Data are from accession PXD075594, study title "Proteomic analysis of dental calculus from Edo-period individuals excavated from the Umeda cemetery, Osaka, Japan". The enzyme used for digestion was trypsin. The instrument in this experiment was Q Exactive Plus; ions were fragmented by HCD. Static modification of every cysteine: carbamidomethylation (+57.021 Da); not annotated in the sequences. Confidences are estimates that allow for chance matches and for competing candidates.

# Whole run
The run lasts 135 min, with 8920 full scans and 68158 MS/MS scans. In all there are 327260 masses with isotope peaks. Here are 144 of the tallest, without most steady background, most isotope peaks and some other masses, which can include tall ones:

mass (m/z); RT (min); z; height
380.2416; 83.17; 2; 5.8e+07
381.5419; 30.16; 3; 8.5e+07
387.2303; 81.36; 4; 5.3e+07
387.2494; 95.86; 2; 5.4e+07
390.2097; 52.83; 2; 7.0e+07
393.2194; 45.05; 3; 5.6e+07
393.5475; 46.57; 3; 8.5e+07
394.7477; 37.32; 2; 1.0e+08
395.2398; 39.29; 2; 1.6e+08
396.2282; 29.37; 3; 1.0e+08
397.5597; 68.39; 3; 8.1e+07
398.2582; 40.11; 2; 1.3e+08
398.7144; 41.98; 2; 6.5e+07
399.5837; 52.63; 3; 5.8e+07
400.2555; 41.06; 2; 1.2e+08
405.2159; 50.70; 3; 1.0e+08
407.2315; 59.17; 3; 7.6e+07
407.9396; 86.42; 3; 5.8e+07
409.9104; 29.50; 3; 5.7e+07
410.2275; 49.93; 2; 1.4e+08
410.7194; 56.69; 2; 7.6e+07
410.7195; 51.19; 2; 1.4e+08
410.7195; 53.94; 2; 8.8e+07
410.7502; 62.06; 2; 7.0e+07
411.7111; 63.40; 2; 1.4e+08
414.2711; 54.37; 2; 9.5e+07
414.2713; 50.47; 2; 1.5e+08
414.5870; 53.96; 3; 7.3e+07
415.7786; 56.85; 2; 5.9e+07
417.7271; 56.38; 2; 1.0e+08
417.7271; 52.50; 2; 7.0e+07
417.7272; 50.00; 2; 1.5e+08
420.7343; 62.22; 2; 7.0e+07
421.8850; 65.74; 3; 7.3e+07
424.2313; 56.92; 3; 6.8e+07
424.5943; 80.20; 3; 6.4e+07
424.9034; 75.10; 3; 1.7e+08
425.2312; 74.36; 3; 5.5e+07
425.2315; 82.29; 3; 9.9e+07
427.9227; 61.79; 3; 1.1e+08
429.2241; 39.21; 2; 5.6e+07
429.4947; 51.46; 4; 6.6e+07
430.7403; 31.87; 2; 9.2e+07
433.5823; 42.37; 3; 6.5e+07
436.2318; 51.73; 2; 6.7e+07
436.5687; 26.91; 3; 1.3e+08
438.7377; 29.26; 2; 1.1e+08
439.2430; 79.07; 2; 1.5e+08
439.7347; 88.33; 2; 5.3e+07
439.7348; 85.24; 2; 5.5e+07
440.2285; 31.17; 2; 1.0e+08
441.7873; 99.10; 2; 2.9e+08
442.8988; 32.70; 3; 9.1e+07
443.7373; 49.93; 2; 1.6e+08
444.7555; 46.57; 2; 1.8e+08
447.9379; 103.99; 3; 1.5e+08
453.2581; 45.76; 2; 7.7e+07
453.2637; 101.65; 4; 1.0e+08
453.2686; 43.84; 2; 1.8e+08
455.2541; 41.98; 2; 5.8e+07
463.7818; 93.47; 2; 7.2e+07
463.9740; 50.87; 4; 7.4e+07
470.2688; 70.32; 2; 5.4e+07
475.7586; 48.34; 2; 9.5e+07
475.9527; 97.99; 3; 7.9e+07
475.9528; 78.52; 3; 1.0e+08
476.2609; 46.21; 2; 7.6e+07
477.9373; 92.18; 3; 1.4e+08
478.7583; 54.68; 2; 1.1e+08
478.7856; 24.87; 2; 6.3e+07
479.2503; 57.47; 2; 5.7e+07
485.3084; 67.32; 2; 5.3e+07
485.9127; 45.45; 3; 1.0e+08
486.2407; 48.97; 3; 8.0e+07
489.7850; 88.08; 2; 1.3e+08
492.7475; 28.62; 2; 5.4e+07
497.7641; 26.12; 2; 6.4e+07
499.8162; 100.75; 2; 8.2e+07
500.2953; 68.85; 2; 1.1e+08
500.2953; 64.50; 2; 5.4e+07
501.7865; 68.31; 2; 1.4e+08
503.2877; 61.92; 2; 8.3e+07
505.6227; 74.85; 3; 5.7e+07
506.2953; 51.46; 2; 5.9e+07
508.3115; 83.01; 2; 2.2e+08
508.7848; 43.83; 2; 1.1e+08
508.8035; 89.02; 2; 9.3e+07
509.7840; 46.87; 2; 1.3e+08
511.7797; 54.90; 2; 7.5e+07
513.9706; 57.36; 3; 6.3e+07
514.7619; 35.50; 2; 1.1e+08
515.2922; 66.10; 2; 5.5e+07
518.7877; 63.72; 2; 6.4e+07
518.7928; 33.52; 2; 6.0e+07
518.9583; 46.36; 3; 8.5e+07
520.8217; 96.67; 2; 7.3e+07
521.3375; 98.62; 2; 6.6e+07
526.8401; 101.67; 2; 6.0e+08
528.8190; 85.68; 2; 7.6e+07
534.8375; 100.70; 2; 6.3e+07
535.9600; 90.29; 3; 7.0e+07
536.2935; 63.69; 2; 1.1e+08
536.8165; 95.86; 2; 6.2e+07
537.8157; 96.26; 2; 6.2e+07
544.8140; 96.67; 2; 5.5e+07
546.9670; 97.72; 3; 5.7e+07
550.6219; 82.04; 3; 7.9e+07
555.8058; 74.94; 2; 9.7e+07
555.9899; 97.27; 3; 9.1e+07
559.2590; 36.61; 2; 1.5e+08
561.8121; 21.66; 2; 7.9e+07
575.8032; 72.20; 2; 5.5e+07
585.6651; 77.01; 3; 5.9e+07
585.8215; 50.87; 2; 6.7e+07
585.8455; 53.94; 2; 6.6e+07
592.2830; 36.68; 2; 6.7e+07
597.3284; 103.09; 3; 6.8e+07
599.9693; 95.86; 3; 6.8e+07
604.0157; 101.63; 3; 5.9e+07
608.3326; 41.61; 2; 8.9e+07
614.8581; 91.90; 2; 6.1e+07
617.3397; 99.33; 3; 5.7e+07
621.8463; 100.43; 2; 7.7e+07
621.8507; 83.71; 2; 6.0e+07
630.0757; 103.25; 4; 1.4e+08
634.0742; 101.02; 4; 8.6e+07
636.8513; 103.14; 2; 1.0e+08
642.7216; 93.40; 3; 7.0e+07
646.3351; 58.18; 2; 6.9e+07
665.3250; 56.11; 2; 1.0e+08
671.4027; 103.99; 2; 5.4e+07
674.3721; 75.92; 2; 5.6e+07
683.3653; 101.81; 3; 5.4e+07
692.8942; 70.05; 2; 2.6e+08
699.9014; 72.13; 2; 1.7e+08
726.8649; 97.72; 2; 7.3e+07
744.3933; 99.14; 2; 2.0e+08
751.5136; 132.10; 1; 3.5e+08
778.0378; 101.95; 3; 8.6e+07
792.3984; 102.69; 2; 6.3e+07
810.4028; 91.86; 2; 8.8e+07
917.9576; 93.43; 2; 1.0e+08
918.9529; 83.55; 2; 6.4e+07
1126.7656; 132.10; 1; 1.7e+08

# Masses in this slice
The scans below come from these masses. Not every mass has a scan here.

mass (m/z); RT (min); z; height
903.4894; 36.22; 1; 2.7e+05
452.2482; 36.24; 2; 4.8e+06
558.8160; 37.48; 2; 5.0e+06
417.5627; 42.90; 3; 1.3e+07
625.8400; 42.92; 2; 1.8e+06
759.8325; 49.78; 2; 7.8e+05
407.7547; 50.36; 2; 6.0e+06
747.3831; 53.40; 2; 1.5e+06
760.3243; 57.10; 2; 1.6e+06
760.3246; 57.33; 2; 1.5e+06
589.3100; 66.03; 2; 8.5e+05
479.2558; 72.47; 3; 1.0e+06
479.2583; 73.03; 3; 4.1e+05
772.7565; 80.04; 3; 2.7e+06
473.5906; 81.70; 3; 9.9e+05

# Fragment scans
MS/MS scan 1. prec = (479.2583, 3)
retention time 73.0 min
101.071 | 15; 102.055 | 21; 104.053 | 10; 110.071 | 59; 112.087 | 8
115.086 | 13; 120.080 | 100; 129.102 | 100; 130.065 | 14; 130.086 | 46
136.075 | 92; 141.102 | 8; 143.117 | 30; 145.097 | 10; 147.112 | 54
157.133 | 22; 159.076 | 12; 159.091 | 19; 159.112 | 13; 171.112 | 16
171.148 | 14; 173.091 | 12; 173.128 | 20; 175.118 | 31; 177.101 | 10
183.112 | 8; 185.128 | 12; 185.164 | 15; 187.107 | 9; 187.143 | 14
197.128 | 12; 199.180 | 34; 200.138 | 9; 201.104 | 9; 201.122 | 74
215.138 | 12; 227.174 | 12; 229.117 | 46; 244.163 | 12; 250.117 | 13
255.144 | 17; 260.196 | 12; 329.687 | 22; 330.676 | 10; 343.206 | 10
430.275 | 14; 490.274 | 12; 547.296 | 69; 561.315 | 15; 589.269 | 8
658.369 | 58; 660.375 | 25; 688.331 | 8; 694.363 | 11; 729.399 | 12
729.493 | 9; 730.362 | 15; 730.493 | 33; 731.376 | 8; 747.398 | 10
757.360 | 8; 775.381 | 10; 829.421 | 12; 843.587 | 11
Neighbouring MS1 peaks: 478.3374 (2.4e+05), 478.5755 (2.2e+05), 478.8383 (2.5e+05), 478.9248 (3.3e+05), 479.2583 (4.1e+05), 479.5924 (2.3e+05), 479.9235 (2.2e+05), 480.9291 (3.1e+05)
Putative peptide: ADRVM[Oxidation]VSIGFAPR as its M+1 isotope
How sure: 0.99
Interpreted peaks:
104.05: Imm-M
112.09: Imm-R-NH3
120.08: Imm-F
159.08: a2
175.12: y1
255.14: y2-NH3
343.21: y3
490.27: y4
547.30: y5
589.27: b5
660.38: y6
688.33: b6
729.40: y7-H2O
747.40: y7
757.36: b7-H2O
775.38: b7

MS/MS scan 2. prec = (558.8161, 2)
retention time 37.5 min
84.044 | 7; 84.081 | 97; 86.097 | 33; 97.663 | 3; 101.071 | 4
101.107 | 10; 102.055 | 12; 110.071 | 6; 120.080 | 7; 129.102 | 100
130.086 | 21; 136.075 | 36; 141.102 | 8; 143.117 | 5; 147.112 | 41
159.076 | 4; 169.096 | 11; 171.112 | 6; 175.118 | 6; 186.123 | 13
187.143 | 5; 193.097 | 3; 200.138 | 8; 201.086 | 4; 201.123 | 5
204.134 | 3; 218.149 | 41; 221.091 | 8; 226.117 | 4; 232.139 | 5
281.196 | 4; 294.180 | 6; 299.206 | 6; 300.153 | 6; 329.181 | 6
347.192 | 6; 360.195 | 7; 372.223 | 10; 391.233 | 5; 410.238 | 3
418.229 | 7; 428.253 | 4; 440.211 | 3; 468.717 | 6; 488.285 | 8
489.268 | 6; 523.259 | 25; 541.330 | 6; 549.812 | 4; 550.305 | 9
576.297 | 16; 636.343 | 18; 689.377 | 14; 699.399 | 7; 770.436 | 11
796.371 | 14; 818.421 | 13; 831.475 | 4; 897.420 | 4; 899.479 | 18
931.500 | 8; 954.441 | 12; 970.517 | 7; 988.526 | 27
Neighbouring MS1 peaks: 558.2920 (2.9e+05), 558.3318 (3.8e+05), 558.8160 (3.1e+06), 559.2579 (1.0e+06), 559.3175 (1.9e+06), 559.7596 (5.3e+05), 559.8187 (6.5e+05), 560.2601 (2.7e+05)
Putative peptide: KGLELSAAEAK
How sure: 0.99
Interpreted peaks:
84.04: Imm-E-H2O
84.08: Imm-K-NH3
86.10: Imm-L/I
101.11: a1
102.06: Imm-E
129.10: y1-H2O
130.09: y1-NH3
143.12: internal GL-CO
147.11: y1
159.08: internal SA
169.10: b2-NH3
171.11: internal GL
186.12: b2
200.14: y2-H2O
201.09: internal AE
201.12: y2-NH3
218.15: y2
281.20: b3-H2O
299.21: b3
300.15: internal GLE
329.18: y3-H2O
347.19: y3
410.24: b4-H2O
418.23: y4
428.25: b4
489.27: y5
541.33: b5
549.81: prec-H2O++
550.31: prec-NH3++
576.30: y6
689.38: y7
699.40: b7
770.44: b8
818.42: y8
899.48: b9
931.50: y9
970.52: b10
988.53: y10
Probably mixed in: YGTCIYQGR [z=2] - y1 175.12, b2 221.09, y2 232.14, y3 360.20, y4 523.26, y5 636.34, y6 796.37, y7 897.42, y8 954.44

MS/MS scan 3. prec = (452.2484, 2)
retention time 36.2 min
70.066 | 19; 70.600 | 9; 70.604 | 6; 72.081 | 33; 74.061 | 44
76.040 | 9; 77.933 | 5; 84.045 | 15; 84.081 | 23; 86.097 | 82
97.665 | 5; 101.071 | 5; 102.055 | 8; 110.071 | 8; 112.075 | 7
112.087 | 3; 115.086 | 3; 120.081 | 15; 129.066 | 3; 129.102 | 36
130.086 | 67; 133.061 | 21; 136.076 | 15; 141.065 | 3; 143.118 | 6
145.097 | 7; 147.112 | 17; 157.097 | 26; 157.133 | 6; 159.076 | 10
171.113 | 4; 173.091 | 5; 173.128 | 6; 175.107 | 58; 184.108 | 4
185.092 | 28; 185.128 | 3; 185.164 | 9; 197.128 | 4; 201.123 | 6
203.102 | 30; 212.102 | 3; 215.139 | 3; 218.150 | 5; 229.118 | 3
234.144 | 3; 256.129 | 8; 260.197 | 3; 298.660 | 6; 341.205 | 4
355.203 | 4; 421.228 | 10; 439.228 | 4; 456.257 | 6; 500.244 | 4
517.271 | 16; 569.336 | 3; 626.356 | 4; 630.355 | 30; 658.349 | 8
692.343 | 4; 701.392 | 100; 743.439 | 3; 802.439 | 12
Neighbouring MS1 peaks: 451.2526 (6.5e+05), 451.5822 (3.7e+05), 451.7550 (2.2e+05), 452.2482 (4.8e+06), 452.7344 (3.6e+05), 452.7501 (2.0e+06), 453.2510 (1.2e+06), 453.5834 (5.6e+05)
Putative peptide: TTAIRDLGG
How sure: 0.99
Interpreted peaks:
74.06: a1
76.04: y1
86.10: Imm-L/I
112.09: Imm-R-NH3
133.06: y2
143.12: internal LG-CO
145.10: internal TA-CO
157.13: internal AI-CO
171.11: internal LG
173.09: internal TA
175.11: a2
185.09: b2-H2O
185.13: internal AI
201.12: internal DL-CO
203.10: b2
229.12: internal DL
256.13: b3-H2O
456.26: internal AIRD
500.24: y5-NH3
517.27: y5
630.36: y6
658.35: b6
701.39: y7
802.44: y8

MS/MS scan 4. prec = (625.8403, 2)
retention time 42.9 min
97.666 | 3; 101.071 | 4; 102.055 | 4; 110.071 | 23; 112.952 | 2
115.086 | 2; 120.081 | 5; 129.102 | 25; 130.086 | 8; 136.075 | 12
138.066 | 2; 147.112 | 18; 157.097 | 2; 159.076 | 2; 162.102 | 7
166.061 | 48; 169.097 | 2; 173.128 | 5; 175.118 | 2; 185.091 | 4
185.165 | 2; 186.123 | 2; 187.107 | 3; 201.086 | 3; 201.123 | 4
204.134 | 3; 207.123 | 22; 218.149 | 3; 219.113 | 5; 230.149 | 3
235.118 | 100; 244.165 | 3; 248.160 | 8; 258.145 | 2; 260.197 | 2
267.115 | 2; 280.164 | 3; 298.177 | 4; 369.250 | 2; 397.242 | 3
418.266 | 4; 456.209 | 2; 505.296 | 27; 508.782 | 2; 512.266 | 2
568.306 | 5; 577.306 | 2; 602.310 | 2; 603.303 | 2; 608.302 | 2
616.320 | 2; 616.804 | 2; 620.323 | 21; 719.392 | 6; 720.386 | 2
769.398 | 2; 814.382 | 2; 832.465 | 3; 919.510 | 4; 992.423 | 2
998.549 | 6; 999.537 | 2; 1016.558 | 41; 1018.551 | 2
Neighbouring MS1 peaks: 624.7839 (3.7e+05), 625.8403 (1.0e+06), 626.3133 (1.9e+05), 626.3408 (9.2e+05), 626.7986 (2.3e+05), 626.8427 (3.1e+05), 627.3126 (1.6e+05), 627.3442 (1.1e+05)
Putative peptide: PHPSIVDSGLTK
How sure: 0.99
Interpreted peaks:
110.07: Imm-H
129.10: y1-H2O
130.09: y1-NH3
147.11: y1
157.10: internal PS-CO
173.13: internal SI-CO
185.09: internal PS
201.12: internal SI
207.12: a2
230.15: y2-H2O
235.12: b2
248.16: y2
258.15: internal SGL
280.16: internal PSI-H2O
298.18: internal PSI
397.24: internal PSIV
418.27: y4
505.30: y5
508.78: y10++
512.27: internal PSIVD
568.31: y11-H2O++
577.31: y11++
602.31: y6-H2O
620.32: y6
719.39: y7
919.51: y9
998.55: y10-H2O
999.54: y10-NH3
1016.56: y10

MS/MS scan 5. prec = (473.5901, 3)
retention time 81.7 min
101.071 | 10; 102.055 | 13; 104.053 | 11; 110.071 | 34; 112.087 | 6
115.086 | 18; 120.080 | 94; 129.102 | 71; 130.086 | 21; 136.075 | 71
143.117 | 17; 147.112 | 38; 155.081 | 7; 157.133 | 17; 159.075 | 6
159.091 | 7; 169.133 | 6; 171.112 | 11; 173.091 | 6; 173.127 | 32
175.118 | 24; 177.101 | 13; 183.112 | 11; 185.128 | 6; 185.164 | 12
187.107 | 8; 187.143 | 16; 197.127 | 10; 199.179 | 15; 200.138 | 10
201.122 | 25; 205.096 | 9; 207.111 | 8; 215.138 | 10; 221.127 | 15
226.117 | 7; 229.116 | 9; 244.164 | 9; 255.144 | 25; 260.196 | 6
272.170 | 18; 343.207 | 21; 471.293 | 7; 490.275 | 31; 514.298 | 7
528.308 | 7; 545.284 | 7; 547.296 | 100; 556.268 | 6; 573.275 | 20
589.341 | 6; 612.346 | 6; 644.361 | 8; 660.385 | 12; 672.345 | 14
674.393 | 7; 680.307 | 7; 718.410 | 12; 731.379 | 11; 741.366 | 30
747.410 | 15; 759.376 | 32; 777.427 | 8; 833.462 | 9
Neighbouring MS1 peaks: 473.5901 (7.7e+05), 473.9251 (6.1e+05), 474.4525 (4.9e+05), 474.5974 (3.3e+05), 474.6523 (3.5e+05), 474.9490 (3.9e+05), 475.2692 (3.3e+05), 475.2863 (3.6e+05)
Putative peptide: ADRVMVSIGFAPR
How sure: 0.99
Interpreted peaks:
104.05: Imm-M
112.09: Imm-R-NH3
120.08: Imm-F
159.08: a2
175.12: y1
255.14: y2-NH3
272.17: y2
343.21: y3
490.28: y4
545.28: a5
547.30: y5
573.28: b5
660.39: y6
672.35: b6
731.38: a7
741.37: b7-H2O
747.41: y7
759.38: b7

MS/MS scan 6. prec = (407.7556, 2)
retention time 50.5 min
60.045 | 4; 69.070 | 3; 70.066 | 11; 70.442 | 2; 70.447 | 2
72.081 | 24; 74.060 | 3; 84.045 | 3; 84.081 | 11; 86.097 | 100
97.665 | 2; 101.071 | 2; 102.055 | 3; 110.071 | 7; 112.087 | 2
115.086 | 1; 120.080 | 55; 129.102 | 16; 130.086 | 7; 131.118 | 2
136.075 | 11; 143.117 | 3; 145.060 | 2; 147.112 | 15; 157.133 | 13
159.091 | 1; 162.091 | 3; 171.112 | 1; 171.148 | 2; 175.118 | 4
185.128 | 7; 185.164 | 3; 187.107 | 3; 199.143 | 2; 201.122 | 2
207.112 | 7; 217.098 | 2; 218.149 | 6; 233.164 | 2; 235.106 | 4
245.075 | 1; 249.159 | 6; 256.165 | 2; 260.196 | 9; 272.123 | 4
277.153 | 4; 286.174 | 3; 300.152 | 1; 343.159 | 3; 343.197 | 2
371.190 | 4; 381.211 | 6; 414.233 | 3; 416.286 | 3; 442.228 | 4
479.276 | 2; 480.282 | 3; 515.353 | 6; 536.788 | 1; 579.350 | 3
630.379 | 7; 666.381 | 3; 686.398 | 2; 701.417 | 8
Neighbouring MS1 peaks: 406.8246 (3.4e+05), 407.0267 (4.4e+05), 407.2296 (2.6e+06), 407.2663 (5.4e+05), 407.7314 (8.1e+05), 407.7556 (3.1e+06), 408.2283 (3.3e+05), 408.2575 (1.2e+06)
Putative peptide: IADVGVIK
How sure: 0.90
Interpreted peaks:
72.08: Imm-V
84.08: Imm-K-NH3
86.10: Imm-L/I
129.10: y1-H2O
130.09: y1-NH3
147.11: y1
157.13: a2
185.13: b2
256.17: internal VGV
260.20: y2
272.12: internal DVG
300.15: b3
343.16: internal ADVG
371.19: internal DVGV
381.21: b4-H2O
416.29: y4
515.35: y5
630.38: y6
701.42: y7

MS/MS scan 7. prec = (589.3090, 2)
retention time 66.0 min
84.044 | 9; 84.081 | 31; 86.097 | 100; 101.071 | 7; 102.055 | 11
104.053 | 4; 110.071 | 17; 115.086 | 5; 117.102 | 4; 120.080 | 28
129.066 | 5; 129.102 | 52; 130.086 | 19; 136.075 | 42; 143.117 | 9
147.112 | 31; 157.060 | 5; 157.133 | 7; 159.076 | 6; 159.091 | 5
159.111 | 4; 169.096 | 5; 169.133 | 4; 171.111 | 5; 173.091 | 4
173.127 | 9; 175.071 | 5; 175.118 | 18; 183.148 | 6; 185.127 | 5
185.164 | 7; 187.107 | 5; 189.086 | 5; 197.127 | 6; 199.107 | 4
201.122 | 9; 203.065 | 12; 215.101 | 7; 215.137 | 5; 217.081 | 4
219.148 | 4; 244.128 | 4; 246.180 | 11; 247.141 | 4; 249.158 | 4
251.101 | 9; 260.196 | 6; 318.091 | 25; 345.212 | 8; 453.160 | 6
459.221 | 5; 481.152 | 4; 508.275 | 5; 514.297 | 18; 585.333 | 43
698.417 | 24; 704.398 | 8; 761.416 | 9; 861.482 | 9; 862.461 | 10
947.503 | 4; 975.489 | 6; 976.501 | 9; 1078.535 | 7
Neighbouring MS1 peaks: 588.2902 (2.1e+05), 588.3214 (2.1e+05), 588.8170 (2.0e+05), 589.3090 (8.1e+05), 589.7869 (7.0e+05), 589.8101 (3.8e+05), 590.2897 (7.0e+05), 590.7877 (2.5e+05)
Putative peptide: VN[Deamidated]TTGPVFDVK
How sure: 0.99
Interpreted peaks:
84.08: Imm-K-NH3
120.08: Imm-F
129.10: y1-H2O
130.09: y1-NH3
147.11: y1
187.11: a2
215.10: b2
246.18: y2
508.28: y4
704.40: y6
761.42: y7
862.46: y8
1078.54: y10

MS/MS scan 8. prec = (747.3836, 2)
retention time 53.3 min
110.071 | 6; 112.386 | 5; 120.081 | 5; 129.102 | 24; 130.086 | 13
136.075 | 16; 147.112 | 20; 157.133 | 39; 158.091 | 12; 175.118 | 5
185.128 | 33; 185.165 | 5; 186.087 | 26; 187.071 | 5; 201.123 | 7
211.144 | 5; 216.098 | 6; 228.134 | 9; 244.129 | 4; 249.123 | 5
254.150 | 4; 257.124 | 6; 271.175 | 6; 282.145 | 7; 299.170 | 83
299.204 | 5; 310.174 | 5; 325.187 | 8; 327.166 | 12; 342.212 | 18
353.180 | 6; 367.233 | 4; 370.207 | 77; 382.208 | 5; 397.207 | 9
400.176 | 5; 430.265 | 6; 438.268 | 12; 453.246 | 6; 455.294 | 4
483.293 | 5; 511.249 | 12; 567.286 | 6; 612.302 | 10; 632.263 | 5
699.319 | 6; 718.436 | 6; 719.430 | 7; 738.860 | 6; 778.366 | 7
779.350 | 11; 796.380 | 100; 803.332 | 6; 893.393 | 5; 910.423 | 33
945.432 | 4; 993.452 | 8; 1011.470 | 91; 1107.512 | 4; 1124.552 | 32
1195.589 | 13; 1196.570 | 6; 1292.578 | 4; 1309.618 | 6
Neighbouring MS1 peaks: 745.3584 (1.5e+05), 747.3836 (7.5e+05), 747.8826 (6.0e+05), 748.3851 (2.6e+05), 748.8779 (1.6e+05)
Putative peptide: ALNAITNPSTNSYK
How sure: 0.99
Interpreted peaks:
129.10: y1-H2O
130.09: y1-NH3
136.08: Imm-Y
147.11: y1
157.13: a2
158.09: internal NA-CO
185.13: b2
186.09: internal NA
216.10: internal TN
228.13: internal LN
271.18: a3
282.15: b3-NH3
299.17: b3
310.17: y2
342.21: a4
353.18: b4-NH3
370.21: b4
397.21: y3
455.29: a5
483.29: b5
511.25: y4
612.30: y5
738.86: prec-NH3++
778.37: y7-H2O
779.35: y7-NH3
796.38: y7
893.39: y8-NH3
910.42: y8
993.45: y9-H2O
1011.47: y9
1124.55: y10
1195.59: y11

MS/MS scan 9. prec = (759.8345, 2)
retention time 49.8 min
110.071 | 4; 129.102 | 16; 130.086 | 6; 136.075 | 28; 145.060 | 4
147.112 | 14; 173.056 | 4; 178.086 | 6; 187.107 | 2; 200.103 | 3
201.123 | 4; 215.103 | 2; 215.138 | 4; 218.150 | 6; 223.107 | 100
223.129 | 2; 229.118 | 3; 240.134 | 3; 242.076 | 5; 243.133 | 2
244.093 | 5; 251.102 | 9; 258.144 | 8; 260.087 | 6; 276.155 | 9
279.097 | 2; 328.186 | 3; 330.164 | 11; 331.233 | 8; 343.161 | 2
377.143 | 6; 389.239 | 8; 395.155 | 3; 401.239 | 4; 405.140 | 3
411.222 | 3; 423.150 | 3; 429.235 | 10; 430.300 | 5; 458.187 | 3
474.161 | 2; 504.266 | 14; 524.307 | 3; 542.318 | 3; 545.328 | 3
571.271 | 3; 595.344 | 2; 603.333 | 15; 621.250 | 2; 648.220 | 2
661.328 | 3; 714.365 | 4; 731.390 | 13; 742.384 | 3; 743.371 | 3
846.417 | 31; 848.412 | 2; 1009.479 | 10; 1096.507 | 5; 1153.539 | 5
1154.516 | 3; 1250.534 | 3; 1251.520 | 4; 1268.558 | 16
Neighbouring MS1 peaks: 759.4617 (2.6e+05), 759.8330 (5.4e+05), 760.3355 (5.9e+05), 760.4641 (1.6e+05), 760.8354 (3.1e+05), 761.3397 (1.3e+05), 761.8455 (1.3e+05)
Putative peptide: SYDGSYDQVDIEK
How sure: 0.99
Interpreted peaks:
129.10: y1-H2O
130.09: y1-NH3
136.08: Imm-Y
145.06: internal GS
147.11: y1
173.06: internal DG
187.11: internal VD-CO
201.12: internal DI-CO
215.10: internal VD
215.14: internal IE-CO
223.11: a2
229.12: internal DI
242.08: internal DGS-H2O
243.13: internal IE
244.09: internal DQ
251.10: b2
258.14: y2-H2O
260.09: internal DGS
276.16: y2
279.10: internal YD
328.19: internal VDI
343.16: internal DQV
389.24: y3
395.16: a4
405.14: b4-H2O
423.15: b4
458.19: internal DQVD
504.27: y4
603.33: y5
714.37: y6-NH3
731.39: y6
846.42: y7
1009.48: y8
1096.51: y9
1153.54: y10
1268.56: y11

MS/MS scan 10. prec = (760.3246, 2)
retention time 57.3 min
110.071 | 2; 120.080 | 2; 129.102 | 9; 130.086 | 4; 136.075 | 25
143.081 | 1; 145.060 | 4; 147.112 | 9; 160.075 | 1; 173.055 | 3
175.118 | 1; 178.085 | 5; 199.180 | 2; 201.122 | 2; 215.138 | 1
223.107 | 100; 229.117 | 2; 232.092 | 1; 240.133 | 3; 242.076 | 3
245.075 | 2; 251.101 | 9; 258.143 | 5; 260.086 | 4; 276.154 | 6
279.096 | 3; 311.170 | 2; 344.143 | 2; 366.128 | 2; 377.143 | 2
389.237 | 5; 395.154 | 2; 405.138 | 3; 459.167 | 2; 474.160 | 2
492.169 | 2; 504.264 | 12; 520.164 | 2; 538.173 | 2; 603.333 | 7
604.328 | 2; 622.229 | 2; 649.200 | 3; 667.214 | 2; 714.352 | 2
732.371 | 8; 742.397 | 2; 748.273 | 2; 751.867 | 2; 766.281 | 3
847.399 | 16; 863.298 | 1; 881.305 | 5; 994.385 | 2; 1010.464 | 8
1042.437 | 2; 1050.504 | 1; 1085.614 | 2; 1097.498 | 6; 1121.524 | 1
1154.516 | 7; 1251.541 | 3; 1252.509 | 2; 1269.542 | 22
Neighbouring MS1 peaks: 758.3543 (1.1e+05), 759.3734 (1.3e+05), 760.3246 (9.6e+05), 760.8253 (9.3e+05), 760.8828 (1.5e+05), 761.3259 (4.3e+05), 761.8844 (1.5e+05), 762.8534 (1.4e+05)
Against scan 9, this peptide measures about 0.98 Da heavier. Shared peaks include scan 9's b2, y1, y2, y3, y4 and y5. Shifted by that mass: that scan's y6 to 732.37, y7 to 847.40, y8 to 1010.46, y9 to 1097.50, y10 to 1154.52.
Putative peptide: SYDGSYDQ[Deamidated]VDIEK
How sure: 0.99
Interpreted peaks:
129.10: y1-H2O
130.09: y1-NH3
136.08: Imm-Y
145.06: internal GS
147.11: y1
173.06: internal DG
201.12: internal Q[Deamidated]V-CO
223.11: a2
229.12: internal Q[Deamidated]V
242.08: internal DGS-H2O
245.08: internal DQ[Deamidated]
251.10: b2
258.14: y2-H2O
260.09: internal DGS
276.15: y2
279.10: internal YD
344.14: internal DQ[Deamidated]V
366.13: b3
389.24: y3
405.14: b4-H2O
459.17: internal DQ[Deamidated]VD
492.17: b5-H2O
504.26: y4
603.33: y5
732.37: y6
847.40: y7
1010.46: y8
1097.50: y9
1154.52: y10
1251.54: y11-H2O
1252.51: y11-NH3
1269.54: y11

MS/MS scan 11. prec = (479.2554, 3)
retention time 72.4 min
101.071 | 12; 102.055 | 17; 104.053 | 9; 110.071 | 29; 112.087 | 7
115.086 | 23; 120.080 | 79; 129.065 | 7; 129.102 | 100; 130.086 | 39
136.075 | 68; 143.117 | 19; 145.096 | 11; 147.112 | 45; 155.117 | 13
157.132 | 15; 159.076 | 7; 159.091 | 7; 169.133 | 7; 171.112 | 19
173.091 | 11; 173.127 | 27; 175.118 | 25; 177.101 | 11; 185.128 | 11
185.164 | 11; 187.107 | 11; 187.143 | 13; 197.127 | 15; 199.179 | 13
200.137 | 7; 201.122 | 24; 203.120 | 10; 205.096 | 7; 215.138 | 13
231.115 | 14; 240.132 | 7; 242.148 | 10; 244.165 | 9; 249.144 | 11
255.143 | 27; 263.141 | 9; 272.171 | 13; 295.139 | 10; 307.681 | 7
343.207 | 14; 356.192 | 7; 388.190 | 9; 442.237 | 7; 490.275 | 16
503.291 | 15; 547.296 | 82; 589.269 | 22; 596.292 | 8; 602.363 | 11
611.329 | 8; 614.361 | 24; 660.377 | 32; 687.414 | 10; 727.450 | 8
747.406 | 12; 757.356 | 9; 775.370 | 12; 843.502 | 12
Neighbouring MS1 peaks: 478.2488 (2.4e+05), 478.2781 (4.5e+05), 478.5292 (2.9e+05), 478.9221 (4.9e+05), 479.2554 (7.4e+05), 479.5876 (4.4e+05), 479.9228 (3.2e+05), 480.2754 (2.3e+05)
Putative peptide: ADRVM[Oxidation]VSIGFAPR as its M+1 isotope
How sure: 0.99
Interpreted peaks:
104.05: Imm-M
112.09: Imm-R-NH3
120.08: Imm-F
159.08: a2
175.12: y1
255.14: y2-NH3
272.17: y2
295.14: b5++
343.21: y3
388.19: b7++
442.24: b4
490.28: y4
547.30: y5
589.27: b5
660.38: y6
747.41: y7
757.36: b7-H2O
775.37: b7

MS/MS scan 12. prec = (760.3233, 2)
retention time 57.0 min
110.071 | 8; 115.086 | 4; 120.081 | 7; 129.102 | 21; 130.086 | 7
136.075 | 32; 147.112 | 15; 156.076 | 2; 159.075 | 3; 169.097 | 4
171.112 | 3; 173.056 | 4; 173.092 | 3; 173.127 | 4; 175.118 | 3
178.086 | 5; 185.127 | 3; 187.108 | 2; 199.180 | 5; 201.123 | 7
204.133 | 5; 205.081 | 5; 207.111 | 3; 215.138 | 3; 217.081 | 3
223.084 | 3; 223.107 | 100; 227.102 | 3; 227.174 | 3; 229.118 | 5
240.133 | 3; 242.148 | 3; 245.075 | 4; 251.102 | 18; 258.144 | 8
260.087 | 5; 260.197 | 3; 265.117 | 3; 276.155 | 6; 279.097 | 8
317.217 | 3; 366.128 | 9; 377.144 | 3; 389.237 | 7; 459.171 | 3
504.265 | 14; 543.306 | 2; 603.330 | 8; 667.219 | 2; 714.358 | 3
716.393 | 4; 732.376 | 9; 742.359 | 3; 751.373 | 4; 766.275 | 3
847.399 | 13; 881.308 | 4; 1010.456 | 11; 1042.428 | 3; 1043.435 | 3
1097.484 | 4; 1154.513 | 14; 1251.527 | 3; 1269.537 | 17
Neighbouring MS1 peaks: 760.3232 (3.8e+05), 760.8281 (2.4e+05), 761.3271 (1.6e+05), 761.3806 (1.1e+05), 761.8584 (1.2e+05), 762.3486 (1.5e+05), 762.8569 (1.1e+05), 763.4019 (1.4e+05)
The same precursor as scan 10 and at about the same time. The peaks in common include that scan's y4, y5, y6, y7, y8, y9, y10 and y11.
Putative peptide: SYDGSYDQ[Deamidated]VDIEK
How sure: 0.99
Interpreted peaks:
129.10: y1-H2O
130.09: y1-NH3
136.08: Imm-Y
147.11: y1
173.06: internal DG
201.12: internal Q[Deamidated]V-CO
217.08: internal DQ[Deamidated]-CO
223.11: a2
229.12: internal Q[Deamidated]V
245.08: internal DQ[Deamidated]
251.10: b2
258.14: y2-H2O
260.09: internal DGS
276.16: y2
279.10: internal YD
366.13: b3
389.24: y3
459.17: internal DQ[Deamidated]VD
504.27: y4
603.33: y5
714.36: y6-H2O
732.38: y6
847.40: y7
1010.46: y8
1097.48: y9
1154.51: y10
1251.53: y11-H2O
1269.54: y11

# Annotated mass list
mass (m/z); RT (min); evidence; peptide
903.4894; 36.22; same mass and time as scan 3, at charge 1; TTAIRDLGG
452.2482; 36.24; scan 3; TTAIRDLGG
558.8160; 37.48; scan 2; KGLELSAAEAK
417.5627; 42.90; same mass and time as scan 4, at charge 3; PHPSIVDSGLTK
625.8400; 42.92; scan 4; PHPSIVDSGLTK
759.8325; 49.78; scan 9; SYDGSYDQVDIEK
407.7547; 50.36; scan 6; IADVGVIK
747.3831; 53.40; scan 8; ALNAITNPSTNSYK
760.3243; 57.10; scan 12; SYDGSYDQ[Deamidated]VDIEK
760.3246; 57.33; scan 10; SYDGSYDQ[Deamidated]VDIEK
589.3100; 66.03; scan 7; VN[Deamidated]TTGPVFDVK
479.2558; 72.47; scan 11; ADRVM[Oxidation]VSIGFAPR as its M+1 isotope
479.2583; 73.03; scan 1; ADRVM[Oxidation]VSIGFAPR as its M+1 isotope
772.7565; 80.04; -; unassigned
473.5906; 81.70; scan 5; ADRVMVSIGFAPR